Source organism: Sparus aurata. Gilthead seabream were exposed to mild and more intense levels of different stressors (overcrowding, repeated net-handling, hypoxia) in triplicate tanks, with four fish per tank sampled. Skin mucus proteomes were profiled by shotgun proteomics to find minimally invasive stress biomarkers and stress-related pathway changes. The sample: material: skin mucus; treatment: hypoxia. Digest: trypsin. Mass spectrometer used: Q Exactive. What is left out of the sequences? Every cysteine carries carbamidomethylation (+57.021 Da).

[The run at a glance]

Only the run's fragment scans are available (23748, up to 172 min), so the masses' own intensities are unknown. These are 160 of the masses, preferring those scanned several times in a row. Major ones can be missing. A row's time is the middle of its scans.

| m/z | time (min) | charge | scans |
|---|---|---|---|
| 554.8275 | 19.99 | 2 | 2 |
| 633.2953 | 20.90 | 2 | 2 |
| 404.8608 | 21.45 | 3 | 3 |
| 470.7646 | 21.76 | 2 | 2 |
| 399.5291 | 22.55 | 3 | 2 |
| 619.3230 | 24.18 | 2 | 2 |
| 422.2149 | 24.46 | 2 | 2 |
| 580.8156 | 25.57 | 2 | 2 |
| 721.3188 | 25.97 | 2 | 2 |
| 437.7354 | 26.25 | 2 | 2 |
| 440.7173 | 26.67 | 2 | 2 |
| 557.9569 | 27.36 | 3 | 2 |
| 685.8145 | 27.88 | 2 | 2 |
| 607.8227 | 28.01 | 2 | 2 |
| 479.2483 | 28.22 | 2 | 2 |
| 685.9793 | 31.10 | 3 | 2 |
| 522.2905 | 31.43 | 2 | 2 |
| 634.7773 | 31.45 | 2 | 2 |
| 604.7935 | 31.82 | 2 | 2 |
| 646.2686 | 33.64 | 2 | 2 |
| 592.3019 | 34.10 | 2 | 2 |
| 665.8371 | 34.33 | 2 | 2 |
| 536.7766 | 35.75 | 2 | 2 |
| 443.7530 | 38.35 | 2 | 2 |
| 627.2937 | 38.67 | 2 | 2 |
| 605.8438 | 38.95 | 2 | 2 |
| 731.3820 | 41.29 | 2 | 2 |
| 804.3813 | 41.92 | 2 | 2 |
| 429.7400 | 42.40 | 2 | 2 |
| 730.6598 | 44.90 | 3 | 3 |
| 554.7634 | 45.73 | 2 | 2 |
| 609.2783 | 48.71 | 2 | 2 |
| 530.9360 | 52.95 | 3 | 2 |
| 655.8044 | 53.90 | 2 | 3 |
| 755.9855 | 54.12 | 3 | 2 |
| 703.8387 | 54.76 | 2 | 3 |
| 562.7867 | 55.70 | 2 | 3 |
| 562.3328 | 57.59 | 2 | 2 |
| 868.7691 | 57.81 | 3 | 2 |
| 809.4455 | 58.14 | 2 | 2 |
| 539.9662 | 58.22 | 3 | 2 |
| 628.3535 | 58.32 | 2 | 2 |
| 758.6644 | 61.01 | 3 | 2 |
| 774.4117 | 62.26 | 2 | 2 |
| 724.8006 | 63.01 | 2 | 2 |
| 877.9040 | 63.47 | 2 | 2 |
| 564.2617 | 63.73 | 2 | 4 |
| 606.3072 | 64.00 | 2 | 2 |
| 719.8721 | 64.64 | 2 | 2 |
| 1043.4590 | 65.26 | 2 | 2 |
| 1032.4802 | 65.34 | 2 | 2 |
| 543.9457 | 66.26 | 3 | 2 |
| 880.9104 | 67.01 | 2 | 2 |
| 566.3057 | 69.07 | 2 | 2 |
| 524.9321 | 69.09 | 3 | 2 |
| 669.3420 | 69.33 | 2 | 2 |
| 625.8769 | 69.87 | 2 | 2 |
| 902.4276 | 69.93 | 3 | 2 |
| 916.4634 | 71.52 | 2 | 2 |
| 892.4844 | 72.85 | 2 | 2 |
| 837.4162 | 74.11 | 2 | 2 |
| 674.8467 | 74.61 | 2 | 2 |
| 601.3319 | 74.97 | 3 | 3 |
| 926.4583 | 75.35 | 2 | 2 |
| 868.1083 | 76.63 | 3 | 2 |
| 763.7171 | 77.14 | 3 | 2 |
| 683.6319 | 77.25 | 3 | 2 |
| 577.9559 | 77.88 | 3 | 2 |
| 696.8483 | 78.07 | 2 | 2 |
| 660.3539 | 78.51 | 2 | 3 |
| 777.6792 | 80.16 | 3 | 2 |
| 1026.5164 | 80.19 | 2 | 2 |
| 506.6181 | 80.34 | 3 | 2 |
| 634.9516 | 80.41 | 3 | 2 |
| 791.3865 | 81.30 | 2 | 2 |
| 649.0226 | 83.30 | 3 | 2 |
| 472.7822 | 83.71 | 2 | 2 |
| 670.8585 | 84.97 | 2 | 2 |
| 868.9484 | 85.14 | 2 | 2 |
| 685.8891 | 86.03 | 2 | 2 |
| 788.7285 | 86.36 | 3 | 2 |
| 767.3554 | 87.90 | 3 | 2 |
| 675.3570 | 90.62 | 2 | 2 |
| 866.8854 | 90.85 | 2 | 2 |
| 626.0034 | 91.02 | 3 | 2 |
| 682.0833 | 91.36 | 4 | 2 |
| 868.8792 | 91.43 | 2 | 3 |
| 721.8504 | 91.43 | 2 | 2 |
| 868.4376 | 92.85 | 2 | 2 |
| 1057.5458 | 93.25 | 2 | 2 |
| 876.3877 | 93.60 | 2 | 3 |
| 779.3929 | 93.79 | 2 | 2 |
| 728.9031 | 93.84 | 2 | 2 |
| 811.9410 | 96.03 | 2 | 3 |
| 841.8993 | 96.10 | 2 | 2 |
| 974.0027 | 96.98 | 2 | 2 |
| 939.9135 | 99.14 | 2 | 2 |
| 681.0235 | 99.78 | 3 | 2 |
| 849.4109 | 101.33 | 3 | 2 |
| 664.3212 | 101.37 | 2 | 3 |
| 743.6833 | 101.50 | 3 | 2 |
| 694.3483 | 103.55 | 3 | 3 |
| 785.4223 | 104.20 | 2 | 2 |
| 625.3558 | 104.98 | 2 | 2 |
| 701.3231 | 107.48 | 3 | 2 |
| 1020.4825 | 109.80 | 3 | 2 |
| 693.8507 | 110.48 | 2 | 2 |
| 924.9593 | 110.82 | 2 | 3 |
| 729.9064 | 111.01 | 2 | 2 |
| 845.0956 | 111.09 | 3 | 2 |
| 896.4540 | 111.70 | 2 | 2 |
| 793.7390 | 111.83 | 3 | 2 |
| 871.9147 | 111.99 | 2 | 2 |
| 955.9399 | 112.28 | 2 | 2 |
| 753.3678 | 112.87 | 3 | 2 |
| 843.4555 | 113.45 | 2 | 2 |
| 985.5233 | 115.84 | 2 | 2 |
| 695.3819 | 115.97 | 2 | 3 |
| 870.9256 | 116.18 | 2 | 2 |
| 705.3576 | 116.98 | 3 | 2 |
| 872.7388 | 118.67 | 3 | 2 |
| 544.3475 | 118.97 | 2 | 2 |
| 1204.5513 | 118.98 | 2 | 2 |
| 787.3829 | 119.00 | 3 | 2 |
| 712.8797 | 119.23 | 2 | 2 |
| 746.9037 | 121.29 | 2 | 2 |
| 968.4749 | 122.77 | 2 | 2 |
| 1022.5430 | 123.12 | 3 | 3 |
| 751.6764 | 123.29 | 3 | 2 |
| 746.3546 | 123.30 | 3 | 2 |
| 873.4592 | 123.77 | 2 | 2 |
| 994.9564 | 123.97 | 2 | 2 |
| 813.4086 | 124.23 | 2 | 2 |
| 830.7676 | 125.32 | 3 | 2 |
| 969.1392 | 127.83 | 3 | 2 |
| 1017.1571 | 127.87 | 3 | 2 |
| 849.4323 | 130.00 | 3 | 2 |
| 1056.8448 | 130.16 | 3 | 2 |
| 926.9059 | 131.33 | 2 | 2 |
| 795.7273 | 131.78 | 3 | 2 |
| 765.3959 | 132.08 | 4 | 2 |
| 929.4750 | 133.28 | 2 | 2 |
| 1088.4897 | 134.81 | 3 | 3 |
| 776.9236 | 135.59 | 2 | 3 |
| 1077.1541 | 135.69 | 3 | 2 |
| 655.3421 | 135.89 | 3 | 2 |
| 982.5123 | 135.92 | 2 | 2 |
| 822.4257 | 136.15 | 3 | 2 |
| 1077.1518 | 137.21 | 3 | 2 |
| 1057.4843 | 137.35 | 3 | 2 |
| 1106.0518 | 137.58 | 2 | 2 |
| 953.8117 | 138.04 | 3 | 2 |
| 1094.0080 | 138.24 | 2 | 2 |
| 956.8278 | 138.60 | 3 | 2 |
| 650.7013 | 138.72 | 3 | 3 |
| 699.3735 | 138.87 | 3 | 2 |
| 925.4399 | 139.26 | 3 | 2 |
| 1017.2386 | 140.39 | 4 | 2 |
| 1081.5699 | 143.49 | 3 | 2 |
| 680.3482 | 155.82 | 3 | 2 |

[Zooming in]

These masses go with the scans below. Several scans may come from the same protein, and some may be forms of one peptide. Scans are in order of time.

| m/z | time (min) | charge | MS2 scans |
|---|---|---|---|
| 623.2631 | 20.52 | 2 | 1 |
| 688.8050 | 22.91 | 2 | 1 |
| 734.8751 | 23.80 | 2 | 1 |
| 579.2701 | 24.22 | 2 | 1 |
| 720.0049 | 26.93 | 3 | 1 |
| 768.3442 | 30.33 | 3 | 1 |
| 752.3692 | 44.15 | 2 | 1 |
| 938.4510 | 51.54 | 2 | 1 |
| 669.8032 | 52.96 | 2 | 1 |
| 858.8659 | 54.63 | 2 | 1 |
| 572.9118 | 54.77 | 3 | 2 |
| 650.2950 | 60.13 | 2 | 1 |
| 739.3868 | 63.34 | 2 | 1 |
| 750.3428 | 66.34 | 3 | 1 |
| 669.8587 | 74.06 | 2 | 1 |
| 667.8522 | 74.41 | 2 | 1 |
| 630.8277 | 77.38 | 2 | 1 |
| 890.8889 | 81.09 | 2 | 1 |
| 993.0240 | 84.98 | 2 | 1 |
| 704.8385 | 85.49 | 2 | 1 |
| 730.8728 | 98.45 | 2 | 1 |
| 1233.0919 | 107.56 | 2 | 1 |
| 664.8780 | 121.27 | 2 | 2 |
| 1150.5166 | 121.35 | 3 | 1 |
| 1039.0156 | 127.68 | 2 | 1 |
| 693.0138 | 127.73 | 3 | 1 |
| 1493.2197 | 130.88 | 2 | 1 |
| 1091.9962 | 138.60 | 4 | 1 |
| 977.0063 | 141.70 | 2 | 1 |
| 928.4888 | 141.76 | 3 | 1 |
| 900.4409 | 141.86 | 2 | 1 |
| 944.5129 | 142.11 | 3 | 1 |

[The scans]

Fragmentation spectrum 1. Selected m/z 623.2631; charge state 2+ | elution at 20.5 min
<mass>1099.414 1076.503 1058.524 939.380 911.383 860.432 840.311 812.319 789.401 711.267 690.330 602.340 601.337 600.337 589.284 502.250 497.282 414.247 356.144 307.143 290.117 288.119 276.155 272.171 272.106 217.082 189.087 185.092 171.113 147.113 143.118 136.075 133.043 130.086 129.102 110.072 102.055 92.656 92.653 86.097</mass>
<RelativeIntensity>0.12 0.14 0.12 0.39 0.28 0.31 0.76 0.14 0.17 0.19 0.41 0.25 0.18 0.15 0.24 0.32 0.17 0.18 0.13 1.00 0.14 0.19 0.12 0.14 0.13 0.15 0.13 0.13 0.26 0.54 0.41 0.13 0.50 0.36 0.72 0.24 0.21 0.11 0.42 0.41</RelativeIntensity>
Assignment: RCFSCEVCK [99%]
Marked peaks: 307.143: y2 | 840.311: b6 | 129.102: y1-H2O | 147.113: y1 | 133.043: Imm-C(cam) | 939.380: b7 | 130.086: y1-NH3 | 911.383: y7-H2O | 102.055: Imm-E | 711.267: b5 | 290.117: y2-NH3 | 812.319: a6 | 356.144: b5^2 | 1099.414: b8

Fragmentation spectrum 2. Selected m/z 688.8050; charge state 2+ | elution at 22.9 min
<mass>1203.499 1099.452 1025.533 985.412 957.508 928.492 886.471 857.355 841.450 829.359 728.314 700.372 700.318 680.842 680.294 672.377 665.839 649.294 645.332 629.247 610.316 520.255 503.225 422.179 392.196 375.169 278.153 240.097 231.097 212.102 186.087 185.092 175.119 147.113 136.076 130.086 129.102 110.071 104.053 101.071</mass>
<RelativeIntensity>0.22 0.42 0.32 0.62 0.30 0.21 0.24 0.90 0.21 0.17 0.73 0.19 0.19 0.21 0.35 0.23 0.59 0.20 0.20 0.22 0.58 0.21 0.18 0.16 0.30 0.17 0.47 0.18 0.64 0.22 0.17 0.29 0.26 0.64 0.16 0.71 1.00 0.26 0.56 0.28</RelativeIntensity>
Assignment: CRN[Ammonia-loss]NTVEQNMK [35%]; or CRNN[Ammonia-loss]TVEQNMK [35%]
Marked peaks under the best match: 129.102: y1-H2O | 857.355: b7 | 728.314: b6 | 130.086: y1-NH3 | 147.113: y1 | 985.412: b8 | 104.053: Imm-M | 278.153: y2 | 1099.452: b9 | 680.294: precursor-NH3^2 | 392.196: y3 | 101.071: Imm-Q | 629.247: b5 | 520.255: y4 | 649.294: y5 | 700.318: a6 | 503.225: y4-NH3 | 829.359: a7 | 375.169: y3-NH3

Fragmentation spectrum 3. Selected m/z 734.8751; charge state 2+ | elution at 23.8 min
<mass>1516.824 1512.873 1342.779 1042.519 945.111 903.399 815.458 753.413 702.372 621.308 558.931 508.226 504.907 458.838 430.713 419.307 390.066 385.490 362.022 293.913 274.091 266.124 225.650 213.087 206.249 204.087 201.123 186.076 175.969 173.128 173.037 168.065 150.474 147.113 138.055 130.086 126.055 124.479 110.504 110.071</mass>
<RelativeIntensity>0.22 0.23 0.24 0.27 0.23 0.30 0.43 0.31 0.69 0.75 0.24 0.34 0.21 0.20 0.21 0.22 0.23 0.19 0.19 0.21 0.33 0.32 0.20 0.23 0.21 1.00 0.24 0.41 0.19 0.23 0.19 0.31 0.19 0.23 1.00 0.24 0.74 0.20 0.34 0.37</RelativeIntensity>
Assignment: not identified

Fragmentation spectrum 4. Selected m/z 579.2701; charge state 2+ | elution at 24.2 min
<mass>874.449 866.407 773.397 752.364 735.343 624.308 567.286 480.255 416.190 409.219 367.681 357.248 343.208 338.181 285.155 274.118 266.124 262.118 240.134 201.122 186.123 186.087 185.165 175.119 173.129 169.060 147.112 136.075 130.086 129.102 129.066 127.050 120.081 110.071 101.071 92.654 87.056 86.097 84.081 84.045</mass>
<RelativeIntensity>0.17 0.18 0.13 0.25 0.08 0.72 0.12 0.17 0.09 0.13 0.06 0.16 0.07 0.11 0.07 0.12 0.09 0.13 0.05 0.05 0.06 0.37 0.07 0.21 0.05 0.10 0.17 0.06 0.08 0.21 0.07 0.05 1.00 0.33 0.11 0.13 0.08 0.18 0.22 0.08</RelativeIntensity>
Assignment: GSFNQGSAAYR [99%]
Marked peaks: 120.081: Imm-F | 624.308: y6 | 752.364: y7 | 175.119: y1 | 866.407: y8 | 480.255: y4 | 409.219: y3 | 262.118: int. FN | 567.286: y5 | 274.118: b3-H2O | 338.181: y2 | 101.071: Imm-Q | 84.045: Imm-Q-NH3 | 735.343: y7-NH3 | 87.056: Imm-N | 136.075: Imm-Y | 367.681: y7-H2O^2 | 127.050: b2-H2O
Another precursor seems to contribute: ANVTAESEPIK, 2+, precursor 579.80. Ions: 147.112: y1 | 186.087: b2 | 285.155: b3 | 357.248: y3 | 773.397: y7 | 874.449: y8

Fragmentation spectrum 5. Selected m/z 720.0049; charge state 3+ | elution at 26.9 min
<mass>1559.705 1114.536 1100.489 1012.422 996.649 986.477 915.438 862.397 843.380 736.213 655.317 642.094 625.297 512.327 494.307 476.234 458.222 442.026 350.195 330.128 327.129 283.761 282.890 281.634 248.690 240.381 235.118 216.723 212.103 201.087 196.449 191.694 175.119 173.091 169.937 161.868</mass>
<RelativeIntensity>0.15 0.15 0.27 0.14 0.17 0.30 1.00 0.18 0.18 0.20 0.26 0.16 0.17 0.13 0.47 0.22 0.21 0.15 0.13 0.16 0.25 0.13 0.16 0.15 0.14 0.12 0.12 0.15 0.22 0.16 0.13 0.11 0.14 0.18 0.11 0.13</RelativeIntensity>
Assignment: KQEQEAEEAGAAPNDIAEEK via the M+1 peak [90%]
Marked peaks: 915.438: y8 | 986.477: y9 | 1100.489: b10 | 327.129: int. PND | 476.234: y4 | 458.222: y8^2 | 843.380: b7 | 625.297: b5-H2O | 330.128: int. EAE | 1114.536: y11

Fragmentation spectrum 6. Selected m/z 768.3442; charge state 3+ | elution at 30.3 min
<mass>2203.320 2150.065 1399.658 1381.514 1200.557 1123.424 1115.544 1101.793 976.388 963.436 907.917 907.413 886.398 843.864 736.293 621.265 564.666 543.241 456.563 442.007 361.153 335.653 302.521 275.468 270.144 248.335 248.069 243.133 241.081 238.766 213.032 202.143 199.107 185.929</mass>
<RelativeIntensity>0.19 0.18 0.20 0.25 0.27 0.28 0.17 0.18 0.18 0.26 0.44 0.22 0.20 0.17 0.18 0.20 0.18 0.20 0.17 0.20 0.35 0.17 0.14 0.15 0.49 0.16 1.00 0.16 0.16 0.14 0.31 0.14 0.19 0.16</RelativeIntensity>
Assignment: SCLEPESTQASNLSNHTDANK [90%]
Marked peaks: 248.069: b2 | 907.917: y17^2+i | 361.153: b3 | 1200.557: y11 | 907.413: y17^2 | 1399.658: y13 | 543.241: int. PESTQ | 886.398: y8

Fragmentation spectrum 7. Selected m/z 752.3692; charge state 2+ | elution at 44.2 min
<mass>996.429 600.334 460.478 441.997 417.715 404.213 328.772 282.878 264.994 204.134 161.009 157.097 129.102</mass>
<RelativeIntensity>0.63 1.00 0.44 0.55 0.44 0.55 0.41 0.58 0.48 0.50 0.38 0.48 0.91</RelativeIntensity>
Assignment: GVTCVCQVPVAEGK [90%]
Marked peaks: 600.334: y6 | 129.102: a2 | 404.213: y4 | 204.134: y2 | 157.097: b2

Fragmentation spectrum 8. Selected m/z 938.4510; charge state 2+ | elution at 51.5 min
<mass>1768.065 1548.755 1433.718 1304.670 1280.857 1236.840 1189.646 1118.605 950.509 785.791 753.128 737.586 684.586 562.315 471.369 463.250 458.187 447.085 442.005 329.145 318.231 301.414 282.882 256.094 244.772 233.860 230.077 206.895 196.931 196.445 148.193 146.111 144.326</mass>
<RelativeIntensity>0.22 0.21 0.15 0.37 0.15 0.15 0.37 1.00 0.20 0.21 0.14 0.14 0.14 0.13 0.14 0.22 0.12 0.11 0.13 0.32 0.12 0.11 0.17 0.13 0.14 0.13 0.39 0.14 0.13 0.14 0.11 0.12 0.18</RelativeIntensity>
Assignment: NDVDGADAPATSSLVQSTK [90%]
Marked peaks: 1118.605: y11 | 230.077: b2 | 1189.646: y12 | 1304.670: y13 | 329.145: b3 | 463.250: y4 | 950.509: y9 | 562.315: y5

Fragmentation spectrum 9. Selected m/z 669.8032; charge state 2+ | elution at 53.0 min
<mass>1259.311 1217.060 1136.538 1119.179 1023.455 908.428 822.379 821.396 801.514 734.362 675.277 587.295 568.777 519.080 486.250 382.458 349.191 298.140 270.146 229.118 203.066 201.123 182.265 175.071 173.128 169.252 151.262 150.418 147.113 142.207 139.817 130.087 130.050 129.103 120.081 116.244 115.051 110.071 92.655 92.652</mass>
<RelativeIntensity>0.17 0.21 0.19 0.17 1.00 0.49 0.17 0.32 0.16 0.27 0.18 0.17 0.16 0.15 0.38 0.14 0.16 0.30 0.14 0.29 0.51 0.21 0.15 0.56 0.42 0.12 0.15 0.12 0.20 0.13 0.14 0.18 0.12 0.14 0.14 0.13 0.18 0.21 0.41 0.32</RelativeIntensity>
Assignment: DSLDSSFTHAMK [99%]
Marked peaks: 1023.455: y9 | 175.071: a2 | 203.066: b2 | 908.428: y8 | 173.128: int. SL-CO | 486.250: y4 | 821.396: y7 | 298.140: b3-H2O | 229.118: int. LD | 734.362: y6 | 110.071: Imm-H | 201.123: int. SL | 147.113: y1 | 1136.538: y10 | 130.087: y1-NH3 | 587.295: y5 | 568.777: y10^2 | 349.191: y3 | 129.103: y1-H2O | 120.081: Imm-F

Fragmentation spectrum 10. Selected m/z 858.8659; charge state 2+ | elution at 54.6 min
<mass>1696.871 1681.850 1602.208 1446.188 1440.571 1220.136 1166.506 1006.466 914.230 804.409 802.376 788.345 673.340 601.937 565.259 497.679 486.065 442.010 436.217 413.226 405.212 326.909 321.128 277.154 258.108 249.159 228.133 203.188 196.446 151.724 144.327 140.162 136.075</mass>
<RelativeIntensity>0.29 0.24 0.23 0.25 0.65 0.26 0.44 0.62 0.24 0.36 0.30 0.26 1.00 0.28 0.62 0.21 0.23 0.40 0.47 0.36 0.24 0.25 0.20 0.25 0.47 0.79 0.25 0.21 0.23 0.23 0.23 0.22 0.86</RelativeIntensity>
Assignment: YIGGCCGFEPYHTR [90%]
Marked peaks: 673.340: y5 | 136.075: Imm-Y | 249.159: a2 | 1440.571: y12 | 1006.466: y8 | 1166.506: y9 | 413.226: y3 | 802.376: y6 | 228.133: int. IGG | 277.154: b2

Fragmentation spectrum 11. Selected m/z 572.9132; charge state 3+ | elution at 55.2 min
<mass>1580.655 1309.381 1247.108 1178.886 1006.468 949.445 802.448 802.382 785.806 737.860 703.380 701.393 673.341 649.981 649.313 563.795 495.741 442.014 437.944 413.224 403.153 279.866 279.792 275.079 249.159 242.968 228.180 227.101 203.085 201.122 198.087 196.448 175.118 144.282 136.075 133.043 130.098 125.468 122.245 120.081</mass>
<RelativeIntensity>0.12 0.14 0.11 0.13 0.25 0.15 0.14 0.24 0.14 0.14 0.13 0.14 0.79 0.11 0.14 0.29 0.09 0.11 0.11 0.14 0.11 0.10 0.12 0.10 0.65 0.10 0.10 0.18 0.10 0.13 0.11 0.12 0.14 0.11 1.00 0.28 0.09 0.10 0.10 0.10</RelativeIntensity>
The same neutral mass as scan 10, in a different charge state. Recurring here: scan 10's y3, y5, y6 and y8.
Assignment: YIGGCCGFEPYHTR [90%]
Marked peaks: 136.075: Imm-Y | 673.341: y5 | 249.159: a2 | 133.043: Imm-C(cam) | 1006.468: y8 | 802.382: y6 | 227.101: int. EP | 949.445: y7 | 413.224: y3 | 175.118: y1 | 275.079: int. GGC | 120.081: Imm-F

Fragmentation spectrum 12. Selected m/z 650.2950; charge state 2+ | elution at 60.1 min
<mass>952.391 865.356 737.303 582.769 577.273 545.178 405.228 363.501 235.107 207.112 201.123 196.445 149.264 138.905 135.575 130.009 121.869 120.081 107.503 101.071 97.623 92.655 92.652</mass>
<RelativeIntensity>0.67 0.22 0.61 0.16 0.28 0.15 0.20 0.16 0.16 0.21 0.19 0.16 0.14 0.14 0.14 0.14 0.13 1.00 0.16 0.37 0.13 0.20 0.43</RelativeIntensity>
Assignment: ISFSQCGDVMR [99%]
Marked peaks: 120.081: Imm-F | 952.391: y8 | 737.303: y6 | 101.071: Imm-Q | 577.273: y5 | 865.356: y7 | 207.112: int. SF-CO | 405.228: y3 | 201.123: b2 | 235.107: int. SF

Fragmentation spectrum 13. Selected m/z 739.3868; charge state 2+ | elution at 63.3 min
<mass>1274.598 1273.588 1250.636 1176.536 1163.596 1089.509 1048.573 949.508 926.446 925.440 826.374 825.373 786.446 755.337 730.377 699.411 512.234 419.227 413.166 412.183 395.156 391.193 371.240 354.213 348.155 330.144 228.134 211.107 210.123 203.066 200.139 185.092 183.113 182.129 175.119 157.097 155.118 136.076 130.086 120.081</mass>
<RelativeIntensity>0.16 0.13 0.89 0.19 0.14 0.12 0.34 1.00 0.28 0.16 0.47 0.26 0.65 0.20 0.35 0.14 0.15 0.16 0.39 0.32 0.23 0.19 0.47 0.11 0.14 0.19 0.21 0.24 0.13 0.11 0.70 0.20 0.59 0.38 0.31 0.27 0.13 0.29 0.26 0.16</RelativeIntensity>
Assignment: QVSDVYSNTLPVR [99%]
Marked peaks: 949.508: y8 | 1250.636: y11 | 200.139: a2 | 786.446: y7 | 371.240: y3 | 413.166: b4-NH3 | 730.377: precursor-H2O^2 | 1048.573: y9 | 412.183: b4-H2O | 175.119: y1 | 136.076: Imm-Y | 211.107: b2-NH3 | 228.134: b2 | 512.234: b5-NH3 | 1163.596: y10 | 699.411: y6 | 210.123: b2-H2O | 203.066: int. SD | 354.213: y3-NH3

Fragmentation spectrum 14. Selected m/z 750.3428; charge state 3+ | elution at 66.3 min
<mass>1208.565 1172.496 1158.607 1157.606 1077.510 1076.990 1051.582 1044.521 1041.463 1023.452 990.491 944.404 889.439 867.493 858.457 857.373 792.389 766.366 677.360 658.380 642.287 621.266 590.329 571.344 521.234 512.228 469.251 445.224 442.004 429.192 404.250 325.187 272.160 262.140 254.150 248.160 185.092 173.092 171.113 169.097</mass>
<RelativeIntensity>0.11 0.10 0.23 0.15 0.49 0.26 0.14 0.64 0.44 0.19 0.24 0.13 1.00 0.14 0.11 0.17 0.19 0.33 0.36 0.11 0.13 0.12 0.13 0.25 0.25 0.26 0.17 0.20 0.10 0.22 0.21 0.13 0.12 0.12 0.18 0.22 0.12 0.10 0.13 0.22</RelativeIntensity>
Assignment: PASGRPMCPSMSTPDSWGVTK [99%]
Marked peaks: 889.439: y8 | 1077.510: y10 | 1041.463: b10 | 677.360: y6 | 512.228: b10-H2O^2 | 521.234: b10^2 | 990.491: y9 | 429.192: b8^2 | 169.097: b2 | 248.160: y2 | 404.250: y4 | 445.224: y8^2 | 792.389: y7 | 1023.452: b10-H2O | 857.373: b8 | 469.251: b5 | 642.287: int. PDSWGV | 590.329: y5 | 185.092: int. PS | 621.266: b12-H2O^2 | 1208.565: y11 | 1172.496: b11

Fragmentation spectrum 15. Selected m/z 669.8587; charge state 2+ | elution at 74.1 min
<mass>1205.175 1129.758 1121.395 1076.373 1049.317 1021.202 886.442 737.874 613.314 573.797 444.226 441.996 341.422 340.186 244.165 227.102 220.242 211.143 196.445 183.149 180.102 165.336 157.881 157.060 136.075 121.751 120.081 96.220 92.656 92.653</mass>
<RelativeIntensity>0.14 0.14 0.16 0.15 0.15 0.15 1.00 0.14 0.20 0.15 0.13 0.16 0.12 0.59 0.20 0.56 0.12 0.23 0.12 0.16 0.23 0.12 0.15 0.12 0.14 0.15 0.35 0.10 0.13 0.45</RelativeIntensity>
Assignment: LPELPLNSACPK [90%]
Marked peaks: 886.442: y8 | 340.186: b3 | 211.143: b2 | 613.314: y11^2 | 244.165: y2 | 183.149: a2

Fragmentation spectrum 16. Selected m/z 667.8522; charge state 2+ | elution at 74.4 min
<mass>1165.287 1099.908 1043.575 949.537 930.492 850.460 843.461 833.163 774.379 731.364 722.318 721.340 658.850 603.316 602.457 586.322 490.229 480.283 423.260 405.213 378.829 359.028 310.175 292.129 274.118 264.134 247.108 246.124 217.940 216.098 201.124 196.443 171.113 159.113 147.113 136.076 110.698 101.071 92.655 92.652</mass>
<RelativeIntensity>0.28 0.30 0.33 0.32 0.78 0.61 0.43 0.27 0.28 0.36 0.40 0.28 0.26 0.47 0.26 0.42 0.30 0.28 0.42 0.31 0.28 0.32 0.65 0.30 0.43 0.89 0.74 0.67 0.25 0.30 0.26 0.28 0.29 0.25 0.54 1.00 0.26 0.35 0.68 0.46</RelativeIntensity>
Assignment: QYISGTVYLYK [99%]
Marked peaks: 136.076: Imm-Y | 264.134: a2 | 930.492: y8 | 310.175: y2 | 147.113: y1 | 274.118: b2-H2O | 843.461: y7 | 586.322: y4 | 423.260: y3 | 731.364: b7-H2O | 101.071: a1 | 1043.575: y9 | 405.213: b3 | 292.129: b2 | 658.850: precursor-H2O^2 | 201.124: int. IS

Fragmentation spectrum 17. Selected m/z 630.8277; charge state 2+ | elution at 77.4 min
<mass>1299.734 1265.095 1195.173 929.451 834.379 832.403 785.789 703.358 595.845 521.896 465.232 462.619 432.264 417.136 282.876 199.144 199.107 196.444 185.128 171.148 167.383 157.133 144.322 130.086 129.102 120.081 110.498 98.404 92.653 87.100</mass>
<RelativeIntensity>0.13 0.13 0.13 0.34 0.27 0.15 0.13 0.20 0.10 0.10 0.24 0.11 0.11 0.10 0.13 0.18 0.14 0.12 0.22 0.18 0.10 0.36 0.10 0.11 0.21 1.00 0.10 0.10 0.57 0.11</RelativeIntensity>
Assignment: ALFPENLEAEK [90%]
Marked peaks: 120.081: Imm-F | 157.133: a2 | 929.451: y8 | 465.232: y8^2 | 185.128: b2 | 129.102: y1-H2O | 703.358: y6 | 832.403: y7 | 130.086: y1-NH3

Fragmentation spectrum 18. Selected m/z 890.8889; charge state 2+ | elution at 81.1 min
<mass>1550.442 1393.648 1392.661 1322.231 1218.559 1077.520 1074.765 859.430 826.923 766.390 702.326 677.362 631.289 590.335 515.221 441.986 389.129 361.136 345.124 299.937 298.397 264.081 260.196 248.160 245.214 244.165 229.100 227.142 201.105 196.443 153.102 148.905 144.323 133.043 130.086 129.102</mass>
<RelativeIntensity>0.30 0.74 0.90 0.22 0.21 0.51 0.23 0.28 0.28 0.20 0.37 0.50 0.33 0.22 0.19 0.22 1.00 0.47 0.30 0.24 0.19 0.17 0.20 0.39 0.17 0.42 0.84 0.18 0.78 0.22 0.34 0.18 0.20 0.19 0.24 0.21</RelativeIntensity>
Against scan 14, the neutral mass is about 468.24 Da lighter. Shared peaks include scan 14's y2, y5, y6 and y10. Shifted by that mass: that scan's b8 to 389.129 (b3 here).
Assignment: PMCPSMSTPDSWGVTK [90%]
Marked peaks: 389.129: b3 | 1392.661: y13 | 229.100: b2 | 201.105: a2 | 1077.520: y10 | 677.362: y6 | 361.136: a3 | 248.160: y2 | 345.124: int. CPS | 130.086: y1-NH3 | 590.335: y5 | 129.102: y1-H2O | 133.043: Imm-C(cam)

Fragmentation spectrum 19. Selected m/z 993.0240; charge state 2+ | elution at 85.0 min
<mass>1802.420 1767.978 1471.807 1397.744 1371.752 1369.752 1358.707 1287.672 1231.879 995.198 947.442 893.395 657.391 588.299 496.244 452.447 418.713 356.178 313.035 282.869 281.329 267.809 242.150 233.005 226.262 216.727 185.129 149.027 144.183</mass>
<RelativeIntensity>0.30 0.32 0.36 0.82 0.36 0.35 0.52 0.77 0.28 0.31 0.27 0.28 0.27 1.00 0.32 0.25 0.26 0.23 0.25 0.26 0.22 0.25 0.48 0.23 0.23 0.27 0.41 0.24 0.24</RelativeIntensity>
Assignment: ALAEELAPERGFLPAGSEK [90%]
Marked peaks: 588.299: y6 | 1397.744: b13 | 1287.672: y12 | 1358.707: y13 | 185.129: b2 | 1369.752: a13 | 496.244: b5-H2O

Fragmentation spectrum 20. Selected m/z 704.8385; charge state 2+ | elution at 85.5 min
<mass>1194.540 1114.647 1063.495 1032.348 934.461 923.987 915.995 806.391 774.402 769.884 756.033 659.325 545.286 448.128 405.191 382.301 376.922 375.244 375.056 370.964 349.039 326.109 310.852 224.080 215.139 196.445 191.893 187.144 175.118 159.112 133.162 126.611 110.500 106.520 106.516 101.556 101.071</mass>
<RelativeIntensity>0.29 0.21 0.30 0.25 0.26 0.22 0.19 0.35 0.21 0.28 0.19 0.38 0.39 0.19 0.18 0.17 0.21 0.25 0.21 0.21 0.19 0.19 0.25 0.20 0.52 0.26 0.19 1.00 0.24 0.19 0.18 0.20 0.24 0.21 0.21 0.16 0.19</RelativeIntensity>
Assignment: TIMEQFNPCLR [99%]
Marked peaks: 187.144: a2 | 215.139: b2 | 545.286: y4 | 659.325: y5 | 806.391: y6 | 1063.495: y8 | 1194.540: y9 | 934.461: y7 | 175.118: y1 | 101.071: Imm-Q

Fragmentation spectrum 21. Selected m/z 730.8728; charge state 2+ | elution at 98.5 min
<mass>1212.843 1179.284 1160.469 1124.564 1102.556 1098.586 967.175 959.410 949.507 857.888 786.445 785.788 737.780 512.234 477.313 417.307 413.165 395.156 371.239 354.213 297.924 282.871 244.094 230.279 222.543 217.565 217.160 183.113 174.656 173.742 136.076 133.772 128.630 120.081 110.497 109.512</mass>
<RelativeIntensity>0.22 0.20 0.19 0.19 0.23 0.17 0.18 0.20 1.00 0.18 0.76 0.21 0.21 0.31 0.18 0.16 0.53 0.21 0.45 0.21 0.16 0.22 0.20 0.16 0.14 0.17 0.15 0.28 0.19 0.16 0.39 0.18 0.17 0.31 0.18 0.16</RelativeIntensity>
Relative to scan 13, the neutral mass is about 17.03 Da lighter. Recurring here: that scan's y3, y7 and y8.
Assignment: [Gln->pyro-Glu]-QVSDVYSNTLPVR [90%]
Marked peaks: 949.507: y8 | 786.445: y7 | 413.165: b4 | 371.239: y3 | 136.076: Imm-Y | 512.234: b5 | 183.113: a2 | 395.156: b4-H2O | 354.213: y3-NH3 | 959.410: b9-H2O

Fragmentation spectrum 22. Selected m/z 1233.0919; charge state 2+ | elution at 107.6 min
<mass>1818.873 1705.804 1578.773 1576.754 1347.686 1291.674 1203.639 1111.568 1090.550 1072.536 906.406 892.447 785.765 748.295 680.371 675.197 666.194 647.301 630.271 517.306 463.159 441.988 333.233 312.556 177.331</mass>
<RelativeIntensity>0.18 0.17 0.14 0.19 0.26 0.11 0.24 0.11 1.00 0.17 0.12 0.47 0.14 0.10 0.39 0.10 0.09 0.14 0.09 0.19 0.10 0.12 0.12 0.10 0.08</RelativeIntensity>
Assignment: SSSTGNLLENDGSLPTPDYGLTAR [90%]
Marked peaks: 1090.550: y10 | 892.447: y8 | 680.371: y6 | 1347.686: y13 | 1203.639: y11 | 517.306: y5 | 1576.754: y15 | 1818.873: y17 | 1072.536: y10-H2O | 1705.804: y16 | 647.301: b7 | 630.271: b7-NH3

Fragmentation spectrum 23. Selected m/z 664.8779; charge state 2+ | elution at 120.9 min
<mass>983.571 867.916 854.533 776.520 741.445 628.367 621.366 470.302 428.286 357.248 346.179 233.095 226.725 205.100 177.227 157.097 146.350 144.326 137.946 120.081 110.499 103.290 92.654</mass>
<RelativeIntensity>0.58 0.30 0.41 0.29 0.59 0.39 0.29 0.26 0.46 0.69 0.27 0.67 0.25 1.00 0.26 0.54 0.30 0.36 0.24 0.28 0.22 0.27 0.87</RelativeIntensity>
Assignment: TMLELIAEAPIK [99%]
Marked peaks: 205.100: a2 | 357.248: y3 | 233.095: b2 | 741.445: y7 | 983.571: y9 | 428.286: y4 | 854.533: y8 | 628.367: y6 | 346.179: b3

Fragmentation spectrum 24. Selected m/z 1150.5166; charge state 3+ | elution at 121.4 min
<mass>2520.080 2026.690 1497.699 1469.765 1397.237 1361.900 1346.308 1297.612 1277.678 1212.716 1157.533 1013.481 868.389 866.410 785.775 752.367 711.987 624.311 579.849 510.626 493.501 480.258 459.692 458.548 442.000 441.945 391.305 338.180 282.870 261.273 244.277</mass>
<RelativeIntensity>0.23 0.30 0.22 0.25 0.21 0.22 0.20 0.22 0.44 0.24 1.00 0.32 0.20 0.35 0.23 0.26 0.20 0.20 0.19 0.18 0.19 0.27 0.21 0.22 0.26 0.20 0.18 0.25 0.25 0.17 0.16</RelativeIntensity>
Assignment: FQETN[Deamidated]QSLTEMDNSYFLSRGSFNQGSAAYR [25%]; or FQETNQSLTEMDN[Deamidated]SYFLSRGSFNQGSAAYR [20%]; or FQ[Deamidated]ETNQSLTEMDNSYFLSRGSFNQGSAAYR [5%]; or FQETNQ[Deamidated]SLTEMDNSYFLSRGSFNQGSAAYR [5%]
Marked peaks under the best match: 1157.533: y11 | 866.410: y8 | 1013.481: y9 | 480.258: y4 | 752.367: y7 | 338.180: y2 | 624.311: y6

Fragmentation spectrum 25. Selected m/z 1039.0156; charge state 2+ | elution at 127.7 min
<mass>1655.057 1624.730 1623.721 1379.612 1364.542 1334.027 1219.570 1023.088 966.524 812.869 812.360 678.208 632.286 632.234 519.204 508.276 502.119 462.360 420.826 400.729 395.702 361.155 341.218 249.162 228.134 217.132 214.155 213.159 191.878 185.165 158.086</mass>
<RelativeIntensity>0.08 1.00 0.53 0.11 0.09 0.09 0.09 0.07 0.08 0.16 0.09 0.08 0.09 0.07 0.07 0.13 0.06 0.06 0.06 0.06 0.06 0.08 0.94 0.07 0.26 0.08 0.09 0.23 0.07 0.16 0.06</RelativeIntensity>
Assignment: IVQIPFCGGIQCEEWIK [90%]
Marked peaks: 1624.730: y13+i | 341.218: b3 | 1623.721: y13 | 228.134: int. VQ | 213.159: b2 | 812.869: y13^2+i | 185.165: a2 | 1379.612: y11 | 812.360: y13^2 | 1219.570: y10 | 632.286: int. PFCGGI | 519.204: int. PFCGG

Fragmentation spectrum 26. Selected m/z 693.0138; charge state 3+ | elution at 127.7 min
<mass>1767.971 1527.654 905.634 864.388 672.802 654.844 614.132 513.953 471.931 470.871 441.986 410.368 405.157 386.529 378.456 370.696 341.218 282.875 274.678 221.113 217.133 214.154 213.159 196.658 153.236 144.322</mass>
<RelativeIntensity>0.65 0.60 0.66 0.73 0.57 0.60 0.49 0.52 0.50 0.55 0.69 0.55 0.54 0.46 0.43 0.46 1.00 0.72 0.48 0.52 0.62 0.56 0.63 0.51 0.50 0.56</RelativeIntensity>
Assignment: IVQIPFCGGIQCEEWIK [60%]
Marked peaks: 341.218: b3 | 864.388: y6 | 213.159: b2

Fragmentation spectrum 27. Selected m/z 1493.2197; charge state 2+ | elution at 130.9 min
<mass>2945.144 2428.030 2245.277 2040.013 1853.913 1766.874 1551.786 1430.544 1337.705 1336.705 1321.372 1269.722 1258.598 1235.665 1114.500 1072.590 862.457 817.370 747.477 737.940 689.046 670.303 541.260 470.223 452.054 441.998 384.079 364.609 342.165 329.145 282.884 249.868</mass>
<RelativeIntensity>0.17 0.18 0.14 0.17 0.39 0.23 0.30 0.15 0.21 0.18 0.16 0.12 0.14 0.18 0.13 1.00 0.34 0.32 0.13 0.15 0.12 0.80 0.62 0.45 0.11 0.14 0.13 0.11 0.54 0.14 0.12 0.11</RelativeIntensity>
Assignment: [Acetyl]-ADLQAEFESVSSGASQTYPIQCSALRK [99%]
Marked peaks: 1072.590: y9 | 670.303: b6 | 541.260: b5 | 342.165: b3 | 470.223: b4 | 1853.913: y17 | 862.457: y7 | 817.370: b7 | 1551.786: y13 | 1766.874: y16 | 1337.705: y11+i | 1336.705: y11 | 2040.013: y19 | 329.145: int. QAE | 1258.598: y23^2 | 1114.500: b10-H2O

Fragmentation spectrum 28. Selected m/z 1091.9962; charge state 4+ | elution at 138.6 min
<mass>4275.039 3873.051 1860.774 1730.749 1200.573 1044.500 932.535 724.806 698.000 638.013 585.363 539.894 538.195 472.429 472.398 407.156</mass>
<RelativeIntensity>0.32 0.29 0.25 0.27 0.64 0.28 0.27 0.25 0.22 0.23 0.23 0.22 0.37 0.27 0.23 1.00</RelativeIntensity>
Assignment: DYQMVDIN[Deamidated]DSYLTLM[Oxidation]DDSGDTREDLKLPEGDLGQDIEK via the M+1 peak [45%]; or DYQMVDINDSYLTLM[Oxidation]DDSGDTREDLKLPEGDLGQDIEK via the M+2 peak [15%]
Marked peaks under the best match: 407.156: b3 | 1200.573: y11 | 538.195: b4

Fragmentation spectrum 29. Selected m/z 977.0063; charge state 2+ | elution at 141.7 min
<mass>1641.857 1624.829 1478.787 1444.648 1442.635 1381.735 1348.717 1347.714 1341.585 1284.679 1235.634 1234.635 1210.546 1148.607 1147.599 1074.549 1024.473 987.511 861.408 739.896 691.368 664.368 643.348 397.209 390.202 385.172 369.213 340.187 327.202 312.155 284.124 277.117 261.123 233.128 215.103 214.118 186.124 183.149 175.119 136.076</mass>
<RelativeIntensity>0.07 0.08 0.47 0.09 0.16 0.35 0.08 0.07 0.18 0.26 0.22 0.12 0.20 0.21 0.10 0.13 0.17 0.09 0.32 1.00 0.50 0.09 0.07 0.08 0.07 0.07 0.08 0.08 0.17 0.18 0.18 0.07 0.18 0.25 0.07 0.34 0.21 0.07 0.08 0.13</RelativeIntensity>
Assignment: DVPYPPPLSEEIQEALR [99%]
Marked peaks: 739.896: y13^2 | 691.368: y12^2 | 1478.787: y13 | 1381.735: y12 | 1284.679: y11 | 233.128: int. PY-CO | 261.123: int. PY | 312.155: b3 | 1074.549: y9 | 136.076: Imm-Y | 987.511: y8 | 1624.829: y14-NH3 | 175.119: y1 | 215.103: b2 | 1641.857: y14
Another precursor seems to contribute: NVIFEISPSEAVGVFDVK, 2+, precursor 975.52. Ions: 214.118: b2 | 327.202: b3 | 664.368: y6 | 1147.599: y11 | 1234.635: y12 | 1347.714: y13

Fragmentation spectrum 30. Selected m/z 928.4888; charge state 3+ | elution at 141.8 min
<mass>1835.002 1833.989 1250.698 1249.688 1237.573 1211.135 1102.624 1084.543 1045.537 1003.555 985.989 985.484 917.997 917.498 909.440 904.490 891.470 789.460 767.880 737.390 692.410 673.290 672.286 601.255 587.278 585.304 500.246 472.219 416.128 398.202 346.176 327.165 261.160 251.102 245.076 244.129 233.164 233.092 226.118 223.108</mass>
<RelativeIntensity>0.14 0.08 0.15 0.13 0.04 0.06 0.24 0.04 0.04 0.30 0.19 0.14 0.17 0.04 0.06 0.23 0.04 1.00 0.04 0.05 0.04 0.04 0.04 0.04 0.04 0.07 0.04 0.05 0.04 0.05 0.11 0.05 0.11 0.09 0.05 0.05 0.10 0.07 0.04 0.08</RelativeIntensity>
Assignment: YSLSGAGADKPPYNLFVVDPITGFVR [90%]
Marked peaks: 789.460: y7 | 1003.555: y9 | 1102.624: y10 | 904.490: y8 | 1250.698: y11+i | 1835.002: y16+i | 1249.688: y11 | 346.176: b3-H2O | 261.160: int. LF | 233.164: int. LF-CO | 251.102: b2 | 1833.989: y16 | 223.108: a2 | 233.092: b2-H2O | 585.304: int. PPYNL | 244.129: int. DK | 472.219: int. PPYN | 917.498: y16^2 | 767.880: b15^2 | 692.410: y6

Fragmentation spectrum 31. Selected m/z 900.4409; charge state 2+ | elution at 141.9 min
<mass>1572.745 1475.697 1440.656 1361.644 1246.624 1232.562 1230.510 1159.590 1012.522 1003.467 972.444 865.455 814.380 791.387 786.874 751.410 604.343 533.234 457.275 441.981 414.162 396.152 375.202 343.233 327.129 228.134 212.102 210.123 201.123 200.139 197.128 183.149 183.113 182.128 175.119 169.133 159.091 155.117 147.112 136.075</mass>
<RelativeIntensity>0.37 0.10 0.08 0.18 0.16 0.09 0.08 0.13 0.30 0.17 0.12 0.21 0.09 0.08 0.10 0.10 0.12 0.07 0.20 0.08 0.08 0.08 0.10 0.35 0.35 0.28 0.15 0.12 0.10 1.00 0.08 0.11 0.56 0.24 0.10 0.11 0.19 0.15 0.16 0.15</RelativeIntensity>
Assignment: QVPNDSFFNFFNPVK [99%]
Marked peaks: 200.139: a2 | 1572.745: y13 | 343.233: y3 | 327.129: int. PND | 1012.522: y8 | 228.134: b2 | 865.455: y7 | 457.275: y4 | 1361.644: y11 | 147.112: y1 | 1246.624: y10 | 212.102: int. PN | 1159.590: y9 | 210.123: b2-H2O | 604.343: y5 | 169.133: int. VP-CO | 751.410: y6 | 786.874: y13^2 | 1475.697: y12 | 414.162: int. PNDS | 197.128: int. VP

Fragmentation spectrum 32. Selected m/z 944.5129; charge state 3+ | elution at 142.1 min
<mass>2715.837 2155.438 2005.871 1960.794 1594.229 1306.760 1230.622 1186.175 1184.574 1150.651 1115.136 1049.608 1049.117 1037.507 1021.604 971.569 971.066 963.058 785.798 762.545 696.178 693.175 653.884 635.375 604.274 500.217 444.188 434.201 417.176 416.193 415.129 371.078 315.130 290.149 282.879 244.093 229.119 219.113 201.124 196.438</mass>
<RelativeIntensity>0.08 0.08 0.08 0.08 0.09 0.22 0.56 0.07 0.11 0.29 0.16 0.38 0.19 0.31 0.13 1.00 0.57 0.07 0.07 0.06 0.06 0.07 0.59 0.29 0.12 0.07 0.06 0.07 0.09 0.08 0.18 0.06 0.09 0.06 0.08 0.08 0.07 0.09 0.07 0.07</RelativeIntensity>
Assignment: AGDAFAAMGVPPVLIDPLSASGPGRPLVR [90%]
Marked peaks: 971.569: y19^2+i | 653.884: y13^2 | 971.066: y19^2 | 635.375: int. PPVLID | 1306.760: y13 | 1049.117: y21^2 | 604.274: b7 | 1184.574: b13 | 315.130: b4 | 244.093: b3 | 444.188: b5-H2O | 290.149: int. AFA

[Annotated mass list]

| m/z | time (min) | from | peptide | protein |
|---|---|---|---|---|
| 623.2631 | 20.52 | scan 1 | RCFSCEVCK | LASP1 |
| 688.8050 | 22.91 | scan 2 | CRN[Ammonia-loss]NTVEQNMK (only a guess) | EPRS1, if the peptide is right |
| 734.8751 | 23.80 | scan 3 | no label | - |
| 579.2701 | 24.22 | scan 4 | GSFNQGSAAYR | Uncharacterized LOC115591284 (A0A671UTC1) |
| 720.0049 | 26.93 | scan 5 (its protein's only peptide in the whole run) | KQEQEAEEAGAAPNDIAEEK via the M+1 peak | PDAP1 (rests on one peptide) |
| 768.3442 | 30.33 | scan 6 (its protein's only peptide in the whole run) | SCLEPESTQASNLSNHTDANK | CUL7 (rests on one peptide) |
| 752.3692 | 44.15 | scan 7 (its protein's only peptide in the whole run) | GVTCVCQVPVAEGK | MED20 (rests on one peptide) |
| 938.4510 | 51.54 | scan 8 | NDVDGADAPATSSLVQSTK | PRKAA1 |
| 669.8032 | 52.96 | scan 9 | DSLDSSFTHAMK | KHDRBS1 |
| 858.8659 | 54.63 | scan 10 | YIGGCCGFEPYHTR | Betaine-homocysteine methyltransferase (A0A671VFF0) |
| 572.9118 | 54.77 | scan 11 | YIGGCCGFEPYHTR | Betaine-homocysteine methyltransferase (A0A671VFF0) |
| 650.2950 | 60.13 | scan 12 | ISFSQCGDVMR | EF-hand domain-containing protein (A0A671X1Q3) |
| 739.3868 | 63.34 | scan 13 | QVSDVYSNTLPVR | BAIAP2 |
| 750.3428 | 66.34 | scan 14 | PASGRPMCPSMSTPDSWGVTK | Betaine-homocysteine methyltransferase (A0A671VFF0) |
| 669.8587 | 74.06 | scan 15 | LPELPLNSACPK | ATG7 |
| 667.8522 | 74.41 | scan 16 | QYISGTVYLYK | Methyltransferase-like protein 27 (A0A671UQD7) |
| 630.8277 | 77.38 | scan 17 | ALFPENLEAEK | myo1eb |
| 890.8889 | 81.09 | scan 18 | PMCPSMSTPDSWGVTK | Betaine-homocysteine methyltransferase (A0A671VFF0) |
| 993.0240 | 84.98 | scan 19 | ALAEELAPERGFLPAGSEK | Betaine-homocysteine methyltransferase (A0A671VFF0) |
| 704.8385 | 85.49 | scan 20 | TIMEQFNPCLR | BAIAP2 |
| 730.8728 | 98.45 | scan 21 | [Gln->pyro-Glu]-QVSDVYSNTLPVR | BAIAP2 |
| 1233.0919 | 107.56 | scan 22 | SSSTGNLLENDGSLPTPDYGLTAR | BAIAP2 |
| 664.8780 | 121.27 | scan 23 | TMLELIAEAPIK | HNRNPK |
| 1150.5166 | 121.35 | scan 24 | FQETN[Deamidated]QSLTEMDNSYFLSRGSFNQGSAAYR (only a guess) | Uncharacterized LOC115591284 (A0A671UTC1), if the peptide is right |
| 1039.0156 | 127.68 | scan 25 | IVQIPFCGGIQCEEWIK | EPRS1 |
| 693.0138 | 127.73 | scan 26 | IVQIPFCGGIQCEEWIK (uncertain) | EPRS1, if the peptide is right |
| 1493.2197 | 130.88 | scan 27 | [Acetyl]-ADLQAEFESVSSGASQTYPIQCSALRK | eif5a2 |
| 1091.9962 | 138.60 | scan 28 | DYQMVDIN[Deamidated]DSYLTLM[Oxidation]DDSGDTREDLKLPEGDLGQDIEK via the M+1 peak (only a guess) | eif5a2, if the peptide is right |
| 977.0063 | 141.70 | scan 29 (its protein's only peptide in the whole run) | DVPYPPPLSEEIQEALR | PTGR2 (rests on one peptide) |
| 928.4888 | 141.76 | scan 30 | YSLSGAGADKPPYNLFVVDPITGFVR | Uncharacterized LOC115591284 (A0A671UTC1) |
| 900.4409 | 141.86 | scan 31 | QVPNDSFFNFFNPVK | nap1l4a |
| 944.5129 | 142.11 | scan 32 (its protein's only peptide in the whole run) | AGDAFAAMGVPPVLIDPLSASGPGRPLVR | MON2 (rests on one peptide) |

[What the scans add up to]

- Scans 4 and 30: 2 peptides of Uncharacterized LOC115591284 (LOC115591284, A0A671UTC1). These scans cover residues 74-99 and 866-876 of its 2029 residues. Scan 24 may belong here too.
- Scans 10, 11, 14, 18 and 19: 4 peptides of Betaine-homocysteine methyltransferase (LOC115592654, A0A671VFF0). These scans cover residues 330-362 and 392-412 of its 440 residues.
- Scans 13, 20, 21 and 22: 3 peptides of BAR/IMD domain-containing adapter protein 2 (BAIAP2, A0A671Z0D5). These scans cover residues 25-35, 355-367 and 475-498 of its 555 residues.